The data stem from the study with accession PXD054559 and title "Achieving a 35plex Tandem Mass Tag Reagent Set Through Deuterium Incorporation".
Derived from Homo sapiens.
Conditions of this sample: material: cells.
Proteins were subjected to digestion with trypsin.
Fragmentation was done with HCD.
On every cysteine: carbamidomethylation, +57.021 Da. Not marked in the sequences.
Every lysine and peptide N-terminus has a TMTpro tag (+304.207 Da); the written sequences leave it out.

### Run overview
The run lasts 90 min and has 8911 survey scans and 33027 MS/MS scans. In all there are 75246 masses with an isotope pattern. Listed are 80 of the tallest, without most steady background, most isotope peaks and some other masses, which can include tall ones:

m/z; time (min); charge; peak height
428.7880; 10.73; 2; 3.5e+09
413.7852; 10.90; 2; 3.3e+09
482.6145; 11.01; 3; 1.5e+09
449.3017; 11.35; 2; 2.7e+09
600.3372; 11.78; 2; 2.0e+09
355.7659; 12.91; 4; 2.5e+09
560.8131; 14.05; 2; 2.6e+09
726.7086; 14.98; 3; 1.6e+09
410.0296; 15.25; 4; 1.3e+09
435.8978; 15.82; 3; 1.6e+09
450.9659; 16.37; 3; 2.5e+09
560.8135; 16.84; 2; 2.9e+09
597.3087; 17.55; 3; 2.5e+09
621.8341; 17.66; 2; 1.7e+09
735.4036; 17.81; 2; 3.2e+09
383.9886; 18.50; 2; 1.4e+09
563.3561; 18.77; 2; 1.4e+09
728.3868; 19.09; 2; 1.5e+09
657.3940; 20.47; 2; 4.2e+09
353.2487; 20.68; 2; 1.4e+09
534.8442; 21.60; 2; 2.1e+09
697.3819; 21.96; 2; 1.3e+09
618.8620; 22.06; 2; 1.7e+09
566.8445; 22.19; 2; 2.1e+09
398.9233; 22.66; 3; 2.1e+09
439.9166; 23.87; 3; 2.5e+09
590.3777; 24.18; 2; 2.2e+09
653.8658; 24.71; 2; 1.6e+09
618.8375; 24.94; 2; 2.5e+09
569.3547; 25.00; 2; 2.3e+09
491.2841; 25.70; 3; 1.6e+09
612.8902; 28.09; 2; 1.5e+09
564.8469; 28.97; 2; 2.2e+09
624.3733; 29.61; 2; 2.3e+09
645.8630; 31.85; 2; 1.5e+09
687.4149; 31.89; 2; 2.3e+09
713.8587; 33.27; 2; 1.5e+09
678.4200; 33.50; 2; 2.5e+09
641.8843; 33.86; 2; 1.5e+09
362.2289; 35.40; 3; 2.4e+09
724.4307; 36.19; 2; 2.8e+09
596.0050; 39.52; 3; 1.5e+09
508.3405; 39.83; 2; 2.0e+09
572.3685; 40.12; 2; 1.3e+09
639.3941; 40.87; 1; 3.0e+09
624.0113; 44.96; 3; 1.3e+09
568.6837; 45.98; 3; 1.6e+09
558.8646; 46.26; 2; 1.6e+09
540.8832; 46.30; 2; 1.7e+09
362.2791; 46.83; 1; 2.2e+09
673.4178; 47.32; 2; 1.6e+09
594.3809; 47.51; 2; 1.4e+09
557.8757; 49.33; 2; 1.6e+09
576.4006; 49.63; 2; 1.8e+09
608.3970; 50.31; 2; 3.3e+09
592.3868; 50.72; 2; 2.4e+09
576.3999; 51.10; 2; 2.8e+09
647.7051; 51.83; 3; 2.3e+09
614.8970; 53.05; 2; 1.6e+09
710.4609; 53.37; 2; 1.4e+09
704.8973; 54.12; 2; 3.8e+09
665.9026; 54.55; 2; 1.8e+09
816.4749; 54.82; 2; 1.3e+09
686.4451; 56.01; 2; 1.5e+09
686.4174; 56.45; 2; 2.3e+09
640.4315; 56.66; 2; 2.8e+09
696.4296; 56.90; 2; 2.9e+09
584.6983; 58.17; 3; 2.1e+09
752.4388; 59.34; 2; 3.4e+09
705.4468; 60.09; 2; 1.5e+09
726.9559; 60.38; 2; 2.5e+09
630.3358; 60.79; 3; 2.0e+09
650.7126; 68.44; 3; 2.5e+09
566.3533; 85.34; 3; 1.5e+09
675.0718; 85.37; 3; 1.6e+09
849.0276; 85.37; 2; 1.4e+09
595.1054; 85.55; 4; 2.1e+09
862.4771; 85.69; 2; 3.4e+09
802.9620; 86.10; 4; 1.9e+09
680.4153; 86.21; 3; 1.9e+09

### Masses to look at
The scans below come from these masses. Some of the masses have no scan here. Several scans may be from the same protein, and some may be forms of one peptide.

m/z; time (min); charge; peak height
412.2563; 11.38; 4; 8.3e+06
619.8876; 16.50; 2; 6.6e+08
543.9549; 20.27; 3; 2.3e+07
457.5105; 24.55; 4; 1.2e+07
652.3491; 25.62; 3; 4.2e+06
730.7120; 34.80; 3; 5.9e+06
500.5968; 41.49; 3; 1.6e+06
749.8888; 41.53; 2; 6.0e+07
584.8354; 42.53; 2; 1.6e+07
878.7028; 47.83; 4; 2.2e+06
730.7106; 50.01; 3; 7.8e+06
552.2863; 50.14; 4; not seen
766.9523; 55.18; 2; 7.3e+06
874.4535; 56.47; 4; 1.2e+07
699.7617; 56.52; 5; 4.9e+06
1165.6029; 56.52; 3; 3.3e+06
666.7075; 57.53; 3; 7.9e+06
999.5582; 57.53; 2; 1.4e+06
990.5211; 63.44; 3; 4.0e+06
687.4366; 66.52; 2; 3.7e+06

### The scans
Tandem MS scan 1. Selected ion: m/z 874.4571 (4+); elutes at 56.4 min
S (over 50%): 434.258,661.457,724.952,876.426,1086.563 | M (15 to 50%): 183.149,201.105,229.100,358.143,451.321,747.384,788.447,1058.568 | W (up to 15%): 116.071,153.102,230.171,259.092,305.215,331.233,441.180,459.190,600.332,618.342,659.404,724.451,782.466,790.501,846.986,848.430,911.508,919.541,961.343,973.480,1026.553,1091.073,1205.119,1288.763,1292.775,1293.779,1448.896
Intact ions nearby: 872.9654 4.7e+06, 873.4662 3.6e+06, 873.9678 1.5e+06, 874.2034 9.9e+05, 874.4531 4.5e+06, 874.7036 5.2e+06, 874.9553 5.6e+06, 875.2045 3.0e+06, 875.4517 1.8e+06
Candidate sequences:
#1 EPSEEPLPMETEEEDPKEEPIK: 99%
Peak identities:
mz,ion
201.105,int PM-CO
229.100,int PM
259.092,int EE
305.215,whole tag
331.233,y(3)++
358.143,int PME
434.258,b(1)+
451.321,y(1)+
459.190,int PMET
600.332,b(3)-H2O+
618.342,b(3)+
659.404,int PKE
661.457,y(3)+
724.952,y(7)++
747.384,b(4)+
782.466,y(8)++
788.447,int PKEE
790.501,y(4)+
846.986,y(9)++
848.430,a(5)+
876.426,b(5)+
911.508,y(10)++
919.541,y(5)+
973.480,b(6)+
1026.553,y(12)++
1058.568,a(7)+
1086.563,b(7)+
1091.073,y(13)++
1205.119,y(15)++
1448.896,y(7)+

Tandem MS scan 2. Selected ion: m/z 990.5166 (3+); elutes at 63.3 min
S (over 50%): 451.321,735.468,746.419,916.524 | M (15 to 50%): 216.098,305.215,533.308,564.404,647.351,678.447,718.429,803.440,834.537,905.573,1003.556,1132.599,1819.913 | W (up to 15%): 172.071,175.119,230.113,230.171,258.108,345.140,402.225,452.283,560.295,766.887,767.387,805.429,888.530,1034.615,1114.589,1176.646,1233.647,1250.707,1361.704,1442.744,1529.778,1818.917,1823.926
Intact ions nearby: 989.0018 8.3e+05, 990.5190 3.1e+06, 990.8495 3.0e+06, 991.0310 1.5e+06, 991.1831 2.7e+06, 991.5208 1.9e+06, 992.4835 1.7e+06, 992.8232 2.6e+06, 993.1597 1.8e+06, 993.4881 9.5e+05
Candidate sequences:
#1 PMNVGLSETQNGGMSQEAVGNIK: 99%
Peak identities:
mz,ion
172.071,int NG
216.098,int SQ
230.113,int TQ
258.108,int QE
305.215,whole tag
345.140,int SQE
451.321,y(1)+
533.308,b(2)+
564.404,y(2)+
647.351,b(3)+
678.447,y(3)+
718.429,a(4)+
735.468,y(4)+
746.419,b(4)+
803.440,b(5)+
834.537,y(5)+
888.530,a(6)+
905.573,y(6)+
916.524,b(6)+
1003.556,b(7)+
1034.615,y(7)+
1114.589,b(8)-H2O+
1132.599,b(8)+
1233.647,b(9)+
1361.704,b(10)+
1819.913,y(15)-H2O+

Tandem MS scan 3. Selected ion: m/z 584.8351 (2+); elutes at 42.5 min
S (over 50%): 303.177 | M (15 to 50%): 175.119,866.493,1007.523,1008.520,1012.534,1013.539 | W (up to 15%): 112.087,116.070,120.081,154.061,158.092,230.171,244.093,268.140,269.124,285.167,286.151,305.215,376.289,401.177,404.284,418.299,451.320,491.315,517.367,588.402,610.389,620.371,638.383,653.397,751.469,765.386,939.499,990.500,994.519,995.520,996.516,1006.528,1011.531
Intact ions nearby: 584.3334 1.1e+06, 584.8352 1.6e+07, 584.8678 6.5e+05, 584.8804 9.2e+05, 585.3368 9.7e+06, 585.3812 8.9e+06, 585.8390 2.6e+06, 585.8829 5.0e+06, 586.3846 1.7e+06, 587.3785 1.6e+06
Candidate sequences:
#1 VSFIDQR: 85%
#2 VSFLDQR: 10%
Mass alone cannot separate the I and L versions.
Peak identities, taking the likeliest candidate:
mz,ion
112.087,immonium R-NH3
120.081,immonium F
158.092,y(1)-NH3+
175.119,y(1)+
244.093,int DQ
285.167,y(2)-H2O+
286.151,y(2)-NH3+
303.177,y(2)+
305.215,whole tag
376.289,a(1)+
401.177,y(3)-NH3+
404.284,b(1)+
491.315,b(2)+
610.389,a(3)+
620.371,b(3)-H2O+
638.383,b(3)+
751.469,b(4)+
765.386,y(6)+
866.493,b(5)+

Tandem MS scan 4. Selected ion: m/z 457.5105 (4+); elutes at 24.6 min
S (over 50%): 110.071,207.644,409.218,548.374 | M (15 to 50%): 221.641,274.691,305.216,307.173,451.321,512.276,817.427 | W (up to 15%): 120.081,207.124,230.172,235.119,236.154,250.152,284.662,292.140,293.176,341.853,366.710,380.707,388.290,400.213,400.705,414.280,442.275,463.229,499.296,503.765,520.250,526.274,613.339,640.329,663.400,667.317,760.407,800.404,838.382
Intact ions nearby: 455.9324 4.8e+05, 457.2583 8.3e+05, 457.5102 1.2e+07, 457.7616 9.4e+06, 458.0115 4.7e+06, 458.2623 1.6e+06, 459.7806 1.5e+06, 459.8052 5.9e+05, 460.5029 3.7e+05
Candidate sequences:
#1 HGNFGPHLDPK: 99%
Peak identities:
mz,ion
110.071,immonium H
120.081,immonium F
207.124,int PH-CO
221.641,b(1)++
235.119,int PH
250.152,b(2)++
274.691,y(2)++
292.140,int GPH
305.216,whole tag
307.173,b(3)++
380.707,b(4)++
400.213,b(5)-H2O++
400.705,b(5)-NH3++
409.218,b(5)++
414.280,a(1)+
442.275,b(1)+
451.321,y(1)+
463.229,int PHLD
499.296,b(2)+
526.274,b(7)++
548.374,y(2)+
613.339,b(3)+
640.329,b(9)++
663.400,y(3)+
760.407,b(4)+
800.404,b(5)-NH3+
817.427,b(5)+

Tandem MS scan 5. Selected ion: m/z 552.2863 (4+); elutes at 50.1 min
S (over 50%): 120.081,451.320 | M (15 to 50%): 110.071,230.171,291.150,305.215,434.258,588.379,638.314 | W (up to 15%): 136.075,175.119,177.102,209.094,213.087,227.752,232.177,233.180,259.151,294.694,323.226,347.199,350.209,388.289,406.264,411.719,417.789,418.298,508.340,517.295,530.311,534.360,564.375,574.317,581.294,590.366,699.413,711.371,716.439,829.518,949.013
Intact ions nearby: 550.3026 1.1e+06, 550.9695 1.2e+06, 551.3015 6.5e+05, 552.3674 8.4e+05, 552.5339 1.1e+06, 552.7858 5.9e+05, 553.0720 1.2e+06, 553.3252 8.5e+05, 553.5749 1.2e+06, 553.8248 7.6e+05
Candidate sequences:
#1 EM[Oxidation]GFTNM[Oxidation]TEIQHK: 99%
Peak identities:
mz,ion
110.071,immonium H
120.081,immonium F
294.694,y(2)++
305.215,whole tag
350.209,y(3)-NH3++
406.264,a(1)+
434.258,b(1)+
451.320,y(1)+
517.295,b(2)-CH4SO+
530.311,y(6)++
574.317,b(3)-CH4SO+
581.294,b(2)+
588.379,y(2)+
638.314,b(3)+
699.413,y(3)-NH3+
711.371,y(9)++
716.439,y(3)+
829.518,y(4)+

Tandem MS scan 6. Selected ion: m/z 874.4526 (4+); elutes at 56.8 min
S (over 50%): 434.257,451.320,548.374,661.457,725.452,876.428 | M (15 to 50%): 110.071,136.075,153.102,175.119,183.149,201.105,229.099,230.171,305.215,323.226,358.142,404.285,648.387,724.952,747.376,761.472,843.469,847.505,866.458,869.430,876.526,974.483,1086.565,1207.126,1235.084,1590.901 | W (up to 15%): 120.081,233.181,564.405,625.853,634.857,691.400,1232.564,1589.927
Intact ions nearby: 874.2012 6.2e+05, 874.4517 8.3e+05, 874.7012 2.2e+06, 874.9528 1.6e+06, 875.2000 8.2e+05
The same precursor as scan 1 and at about the same time. Recurring here: that scan's b(1)+, b(5)+, b(7)+, y(1)+, y(3)+ and y(7)++.
Candidate sequences:
#1 EPSEEPLPMETEEEDPKEEPIK: 90%
Peak identities:
mz,ion
305.215,whole tag
358.142,int PME
434.257,b(1)+
451.320,y(1)+
564.405,y(2)+
661.457,y(3)+
691.400,int KEE
724.952,y(7)++
876.428,b(5)+
1086.565,b(7)+

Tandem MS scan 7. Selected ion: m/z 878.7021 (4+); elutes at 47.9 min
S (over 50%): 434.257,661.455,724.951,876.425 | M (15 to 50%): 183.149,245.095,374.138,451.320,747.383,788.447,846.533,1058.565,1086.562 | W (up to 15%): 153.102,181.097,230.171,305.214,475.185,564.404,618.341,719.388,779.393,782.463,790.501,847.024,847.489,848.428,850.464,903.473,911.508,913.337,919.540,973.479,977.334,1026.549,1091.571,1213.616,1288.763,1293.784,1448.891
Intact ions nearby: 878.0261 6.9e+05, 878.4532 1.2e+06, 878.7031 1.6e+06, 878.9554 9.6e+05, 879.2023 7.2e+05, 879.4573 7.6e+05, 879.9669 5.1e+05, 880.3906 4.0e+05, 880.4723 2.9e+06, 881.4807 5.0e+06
Candidate sequences:
#1 EPSEEPLPM[Oxidation]ETEEEDPKEEPIK as its M+1 isotope: 98%
Peak identities:
mz,ion
245.095,int PM[Oxidation]
305.214,whole tag
374.138,int PM[Oxidation]E
434.257,b(1)+
451.320,y(1)+
475.185,int PM[Oxidation]ET
564.404,y(2)+
618.341,b(3)+
661.455,y(3)+
719.388,a(4)+
724.951,y(7)++
747.383,b(4)+
782.463,y(8)++
788.447,int PKEE
790.501,y(4)+
848.428,a(5)+
876.425,b(5)+
911.508,y(10)++
919.540,y(5)+
973.479,b(6)+
1026.549,y(12)++
1058.565,a(7)+
1086.562,b(7)+
1448.891,y(7)+

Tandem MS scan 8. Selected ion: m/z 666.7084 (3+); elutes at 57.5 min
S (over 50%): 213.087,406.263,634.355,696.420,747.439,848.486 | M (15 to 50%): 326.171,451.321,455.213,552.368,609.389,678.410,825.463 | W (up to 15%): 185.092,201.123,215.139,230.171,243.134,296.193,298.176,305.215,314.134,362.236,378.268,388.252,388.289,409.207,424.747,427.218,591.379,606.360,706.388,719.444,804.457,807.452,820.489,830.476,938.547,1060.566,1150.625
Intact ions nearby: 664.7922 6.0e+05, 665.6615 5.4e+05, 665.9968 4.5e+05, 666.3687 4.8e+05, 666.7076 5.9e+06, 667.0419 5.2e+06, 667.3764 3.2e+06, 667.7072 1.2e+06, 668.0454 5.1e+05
Candidate sequences:
#1 TPMITPDLESGTK: 99%
Peak identities:
mz,ion
185.092,int PD-CO
213.087,int PD
215.139,int IT
243.134,int LE
296.193,y(3)-H2O++
305.215,whole tag
314.134,int TPD
326.171,int PDL
378.268,a(1)+
406.263,b(1)+
427.218,int ITPD
451.321,y(1)+
455.213,int PDLE
552.368,y(2)+
591.379,y(3)-H2O+
606.360,a(3)+
609.389,y(3)+
634.355,b(3)+
678.410,y(4)-H2O+
696.420,y(4)+
719.444,a(4)+
747.439,b(4)+
807.452,y(5)-H2O+
820.489,a(5)+
825.463,y(5)+
830.476,b(5)-H2O+
848.486,b(5)+
938.547,y(6)+
1060.566,b(7)+
1150.625,y(8)+

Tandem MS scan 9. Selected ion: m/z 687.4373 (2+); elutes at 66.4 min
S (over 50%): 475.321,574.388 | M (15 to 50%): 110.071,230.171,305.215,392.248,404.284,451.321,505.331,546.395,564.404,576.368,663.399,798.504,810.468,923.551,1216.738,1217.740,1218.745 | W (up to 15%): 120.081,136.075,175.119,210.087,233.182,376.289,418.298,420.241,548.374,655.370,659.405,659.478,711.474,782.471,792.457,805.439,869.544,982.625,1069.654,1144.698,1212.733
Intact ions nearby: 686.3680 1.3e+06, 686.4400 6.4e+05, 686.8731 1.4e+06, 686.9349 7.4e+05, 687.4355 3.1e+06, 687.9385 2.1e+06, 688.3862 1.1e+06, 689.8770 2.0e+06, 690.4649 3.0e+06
Candidate sequences:
#1 SLASFLK: 60%
#2 SLASFIK: 35%
Mass alone cannot separate the I and L versions.
Peak identities, taking the likeliest candidate:
mz,ion
120.081,immonium F
305.215,whole tag
392.248,b(1)+
451.321,y(1)+
505.331,b(2)+
546.395,y(2)-H2O+
548.374,a(3)+
564.404,y(2)+
576.368,b(3)+
663.399,b(4)+
711.474,y(3)+
782.471,a(5)+
792.457,b(5)-H2O+
798.504,y(4)+
810.468,b(5)+
869.544,y(5)+
923.551,b(6)+
982.625,y(6)+

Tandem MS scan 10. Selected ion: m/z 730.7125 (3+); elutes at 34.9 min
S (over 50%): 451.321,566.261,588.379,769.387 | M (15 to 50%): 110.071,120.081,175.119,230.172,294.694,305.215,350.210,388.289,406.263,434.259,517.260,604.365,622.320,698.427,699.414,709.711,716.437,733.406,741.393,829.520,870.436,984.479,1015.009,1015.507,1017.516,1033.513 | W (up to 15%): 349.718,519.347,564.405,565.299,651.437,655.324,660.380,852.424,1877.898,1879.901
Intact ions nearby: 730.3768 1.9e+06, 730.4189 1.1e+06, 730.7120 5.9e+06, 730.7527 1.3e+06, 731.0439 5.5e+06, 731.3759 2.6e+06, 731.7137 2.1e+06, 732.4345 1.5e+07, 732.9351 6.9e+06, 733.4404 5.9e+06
Against scan 5, this peptide measures about 16.00 Da lighter. Shared peaks include that scan's b(1)+, y(1)+, y(2)+, y(2)++, y(3)+ and y(4)+. Moved by the same mass: that scan's b(2)+ to 565.299, b(3)+ to 622.320.
Candidate sequences:
#1 EMGFTNM[Oxidation]TEIQHK: 99%
Peak identities:
mz,ion
110.071,immonium H
120.081,immonium F
294.694,y(2)++
305.215,whole tag
350.210,y(3)-NH3++
406.263,a(1)+
434.259,b(1)+
451.321,y(1)+
565.299,b(2)+
588.379,y(2)+
622.320,b(3)+
698.427,y(3)-H2O+
699.414,y(3)-NH3+
716.437,y(3)+
741.393,a(4)+
769.387,b(4)+
829.520,y(4)+
852.424,b(5)-H2O+
870.436,b(5)+
984.479,b(6)+

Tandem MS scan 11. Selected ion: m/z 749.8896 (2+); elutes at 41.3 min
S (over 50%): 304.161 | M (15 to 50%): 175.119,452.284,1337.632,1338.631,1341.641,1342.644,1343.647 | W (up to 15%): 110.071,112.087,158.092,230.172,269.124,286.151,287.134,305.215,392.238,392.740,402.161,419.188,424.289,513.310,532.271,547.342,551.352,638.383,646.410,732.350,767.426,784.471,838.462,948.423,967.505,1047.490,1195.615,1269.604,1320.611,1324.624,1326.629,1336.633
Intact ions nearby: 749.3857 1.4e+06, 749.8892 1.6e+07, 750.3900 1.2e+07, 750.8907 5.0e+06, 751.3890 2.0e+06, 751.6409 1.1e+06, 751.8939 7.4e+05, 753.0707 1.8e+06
Candidate sequences:
#1 FVSEAELDER: 99%
Peak identities:
mz,ion
112.087,immonium R-NH3
158.092,y(1)-NH3+
175.119,y(1)+
286.151,y(2)-H2O+
287.134,y(2)-NH3+
304.161,y(2)+
305.215,whole tag
402.161,y(3)-NH3+
419.188,y(3)+
424.289,a(1)+
452.284,b(1)+
532.271,y(4)+
551.352,b(2)+
638.383,b(3)+
732.350,y(6)+
767.426,b(4)+
838.462,b(5)+
948.423,y(8)+
967.505,b(6)+
1047.490,y(9)+
1195.615,b(8)+

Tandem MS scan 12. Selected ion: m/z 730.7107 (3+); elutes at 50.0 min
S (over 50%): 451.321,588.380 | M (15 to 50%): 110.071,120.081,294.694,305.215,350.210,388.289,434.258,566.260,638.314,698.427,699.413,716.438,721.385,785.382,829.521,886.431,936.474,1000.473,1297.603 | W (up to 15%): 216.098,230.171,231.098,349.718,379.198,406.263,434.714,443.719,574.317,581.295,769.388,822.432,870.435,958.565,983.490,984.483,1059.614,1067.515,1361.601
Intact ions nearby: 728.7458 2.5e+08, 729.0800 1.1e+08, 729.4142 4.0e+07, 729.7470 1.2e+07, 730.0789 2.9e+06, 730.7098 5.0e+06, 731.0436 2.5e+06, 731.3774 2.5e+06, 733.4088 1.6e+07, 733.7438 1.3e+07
Same precursor as scan 10, but 15 min later. A modification may sit on another residue here, which would move the fragments between the two sites. Shared peaks include scan 10's b(1)+, y(1)+, y(2)+, y(2)++, y(3)+ and y(4)+.
Candidate sequences:
#1 EM[Oxidation]GFTNMTEIQHK: 99%
Peak identities:
mz,ion
110.071,immonium H
120.081,immonium F
216.098,int TN
231.098,int TE
294.694,y(2)++
305.215,whole tag
350.210,y(3)-NH3++
406.263,a(1)+
434.258,b(1)+
451.321,y(1)+
574.317,b(3)-CH4SO+
581.295,b(2)+
588.380,y(2)+
638.314,b(3)+
698.427,y(3)-H2O+
699.413,y(3)-NH3+
716.438,y(3)+
721.385,b(4)-CH4SO+
785.382,b(4)+
822.432,b(5)-CH4SO+
829.521,y(4)+
886.431,b(5)+
936.474,b(6)-CH4SO+
958.565,y(5)+
1000.473,b(6)+
1059.614,y(6)+
1067.515,b(7)-CH4SO+
1297.603,b(9)-CH4SO+
1361.601,b(9)+

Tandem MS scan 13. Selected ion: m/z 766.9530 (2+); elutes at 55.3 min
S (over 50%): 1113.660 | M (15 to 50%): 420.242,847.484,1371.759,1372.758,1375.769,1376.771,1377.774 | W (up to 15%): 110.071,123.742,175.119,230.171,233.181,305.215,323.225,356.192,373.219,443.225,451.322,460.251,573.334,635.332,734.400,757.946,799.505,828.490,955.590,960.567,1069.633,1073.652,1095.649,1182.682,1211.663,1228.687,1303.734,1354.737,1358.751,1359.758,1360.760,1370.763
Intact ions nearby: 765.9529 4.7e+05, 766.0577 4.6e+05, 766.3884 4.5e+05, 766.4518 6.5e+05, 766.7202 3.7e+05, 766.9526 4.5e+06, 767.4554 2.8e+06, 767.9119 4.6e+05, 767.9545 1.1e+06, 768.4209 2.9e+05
Candidate sequences:
#1 N[Deamidated]GTGVLILSPTR: 99%
Peak identities:
mz,ion
175.119,y(1)+
305.215,whole tag
356.192,y(3)-NH3+
373.219,y(3)+
420.242,b(1)+
443.225,y(4)-NH3+
460.251,y(4)+
573.334,y(5)+
635.332,b(4)+
734.400,b(5)+
757.946,prec-H2O++
799.505,y(7)+
847.484,b(6)+
955.590,y(9)+
960.567,b(7)+
1073.652,b(8)+
1095.649,y(11)-H2O+
1113.660,y(11)+

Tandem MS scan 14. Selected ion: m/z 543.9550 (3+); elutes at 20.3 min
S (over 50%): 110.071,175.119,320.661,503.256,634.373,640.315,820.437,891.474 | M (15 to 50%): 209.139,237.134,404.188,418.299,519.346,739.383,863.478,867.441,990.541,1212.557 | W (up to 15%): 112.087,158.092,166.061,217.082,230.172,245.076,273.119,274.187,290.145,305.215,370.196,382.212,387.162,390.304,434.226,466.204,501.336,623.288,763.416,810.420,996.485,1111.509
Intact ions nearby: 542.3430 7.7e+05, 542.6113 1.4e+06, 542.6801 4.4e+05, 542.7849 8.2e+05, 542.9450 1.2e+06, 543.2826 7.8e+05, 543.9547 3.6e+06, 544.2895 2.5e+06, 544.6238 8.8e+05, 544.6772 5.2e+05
Candidate sequences:
#1 LTDEGAVHVNDR: 99%
Peak identities:
mz,ion
110.071,immonium H
112.087,immonium R-NH3
158.092,y(1)-NH3+
175.119,y(1)+
209.139,int VH-CO
217.082,int TD
237.134,int VH
245.076,int DE
273.119,y(2)-NH3+
290.145,y(2)+
305.215,whole tag
320.661,y(5)++
370.196,y(6)++
387.162,y(3)-NH3+
390.304,a(1)+
404.188,y(3)+
418.299,b(1)+
434.226,y(8)++
466.204,int HVND
501.336,b(2)-H2O+
503.256,y(4)+
519.346,b(2)+
623.288,y(5)-NH3+
634.373,b(3)+
640.315,y(5)+
739.383,y(6)+
763.416,b(4)+
810.420,y(7)+
820.437,b(5)+
863.478,a(6)+
867.441,y(8)+
891.474,b(6)+
990.541,b(7)+
996.485,y(9)+
1111.509,y(10)+
1212.557,y(11)+

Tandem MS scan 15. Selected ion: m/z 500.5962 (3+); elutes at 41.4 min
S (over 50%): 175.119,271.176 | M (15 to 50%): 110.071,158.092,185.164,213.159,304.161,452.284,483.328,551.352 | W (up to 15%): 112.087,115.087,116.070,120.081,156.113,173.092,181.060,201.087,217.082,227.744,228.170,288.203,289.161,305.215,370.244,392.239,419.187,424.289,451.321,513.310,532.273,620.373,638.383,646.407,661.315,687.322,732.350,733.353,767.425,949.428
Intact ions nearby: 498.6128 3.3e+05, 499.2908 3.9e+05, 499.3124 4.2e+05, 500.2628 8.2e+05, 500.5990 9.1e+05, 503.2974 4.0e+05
Candidate sequences:
#1 FVSEAELDER as its M+1 isotope: 99%
Peak identities:
mz,ion
112.087,immonium R-NH3
120.081,immonium F
158.092,y(1)-NH3+
173.092,int EA-CO
175.119,y(1)+
201.087,int EA
217.082,int SE
304.161,y(2)+
305.215,whole tag
419.187,y(3)+
424.289,a(1)+
452.284,b(1)+
532.273,y(4)+
551.352,b(2)+
620.373,b(3)-H2O+
638.383,b(3)+
661.315,y(5)+
732.350,y(6)+
733.353,y(6)+ M+1
767.425,b(4)+

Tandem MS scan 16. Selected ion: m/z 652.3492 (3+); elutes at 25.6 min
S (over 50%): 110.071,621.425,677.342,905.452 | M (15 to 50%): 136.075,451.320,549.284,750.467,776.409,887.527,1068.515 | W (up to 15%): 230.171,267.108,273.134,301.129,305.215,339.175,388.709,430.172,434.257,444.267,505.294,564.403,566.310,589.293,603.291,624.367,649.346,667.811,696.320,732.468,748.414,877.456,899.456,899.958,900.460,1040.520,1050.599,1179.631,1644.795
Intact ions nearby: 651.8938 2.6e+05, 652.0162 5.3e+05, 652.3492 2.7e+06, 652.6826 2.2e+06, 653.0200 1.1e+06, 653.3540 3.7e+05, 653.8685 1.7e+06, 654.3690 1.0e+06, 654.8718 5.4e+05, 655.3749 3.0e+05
Candidate sequences:
#1 EDQVEYHEGLK: 99%
Peak identities:
mz,ion
110.071,immonium H
136.075,immonium Y
267.108,int HE
273.134,int YH-CO
301.129,int YH
305.215,whole tag
430.172,int EYH
434.257,b(1)+
444.267,y(5)++
451.320,y(1)+
549.284,b(2)+
564.403,y(2)+
603.291,b(7)++
621.425,y(3)+
649.346,a(3)+
667.811,b(8)++
677.342,b(3)+
696.320,b(9)++
748.414,a(4)+
750.467,y(4)+
776.409,b(4)+
877.456,a(5)+
887.527,y(5)+
905.452,b(5)+
1040.520,a(6)+
1050.599,y(6)+
1068.515,b(6)+
1179.631,y(7)+

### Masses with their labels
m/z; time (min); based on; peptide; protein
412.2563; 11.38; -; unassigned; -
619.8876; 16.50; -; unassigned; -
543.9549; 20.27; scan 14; LTDEGAVHVNDR; SEC24B
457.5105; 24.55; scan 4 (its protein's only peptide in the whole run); HGNFGPHLDPK; SCML2 (rests on one peptide)
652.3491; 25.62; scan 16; EDQVEYHEGLK; DOCK11
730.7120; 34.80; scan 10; EMGFTNM[Oxidation]TEIQHK; DDX18
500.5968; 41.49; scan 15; FVSEAELDER as its M+1 isotope; PSME3IP1
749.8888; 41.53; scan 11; FVSEAELDER; PSME3IP1
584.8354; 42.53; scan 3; VSFIDQR; SEC24B (or a close relative)
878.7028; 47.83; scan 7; EPSEEPLPM[Oxidation]ETEEEDPKEEPIK as its M+1 isotope; TCERG1
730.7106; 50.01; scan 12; EM[Oxidation]GFTNMTEIQHK; DDX18
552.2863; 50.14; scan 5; EM[Oxidation]GFTNM[Oxidation]TEIQHK; DDX18
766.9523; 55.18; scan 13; N[Deamidated]GTGVLILSPTR; DDX18
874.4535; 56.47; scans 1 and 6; EPSEEPLPMETEEEDPKEEPIK; TCERG1
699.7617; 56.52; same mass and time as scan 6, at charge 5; EPSEEPLPMETEEEDPKEEPIK; TCERG1
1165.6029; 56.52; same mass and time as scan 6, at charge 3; EPSEEPLPMETEEEDPKEEPIK; TCERG1
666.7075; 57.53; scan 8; TPMITPDLESGTK; PLXNA1
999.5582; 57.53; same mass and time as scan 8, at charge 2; TPMITPDLESGTK; PLXNA1
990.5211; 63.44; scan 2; PMNVGLSETQNGGMSQEAVGNIK; DDX18
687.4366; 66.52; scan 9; SLASFLK (I or L uncertain); DOCK11 (or a close relative)

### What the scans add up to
- Scans 2, 5, 10, 12 and 13: 3 peptides of ATP-dependent RNA helicase DDX18 (DDX18, Q9NVP1). These scans cover residues 60-82, 196-208 and 250-261 of its 670 residues.
- Scans 3 and 14: 2 peptides of Protein transport protein Sec24B (SEC24B, O95487). These scans cover residues 616-622 and 1127-1138 of its 1268 residues. 1 of the peptides could also come from a close relative.
- Scans 9 and 16: 2 peptides of Dedicator of cytokinesis protein 11 (DOCK11, Q5JSL3). These scans cover residues 1026-1032 and 2007-2017 of its 2073 residues. 1 of the peptides could also come from a close relative.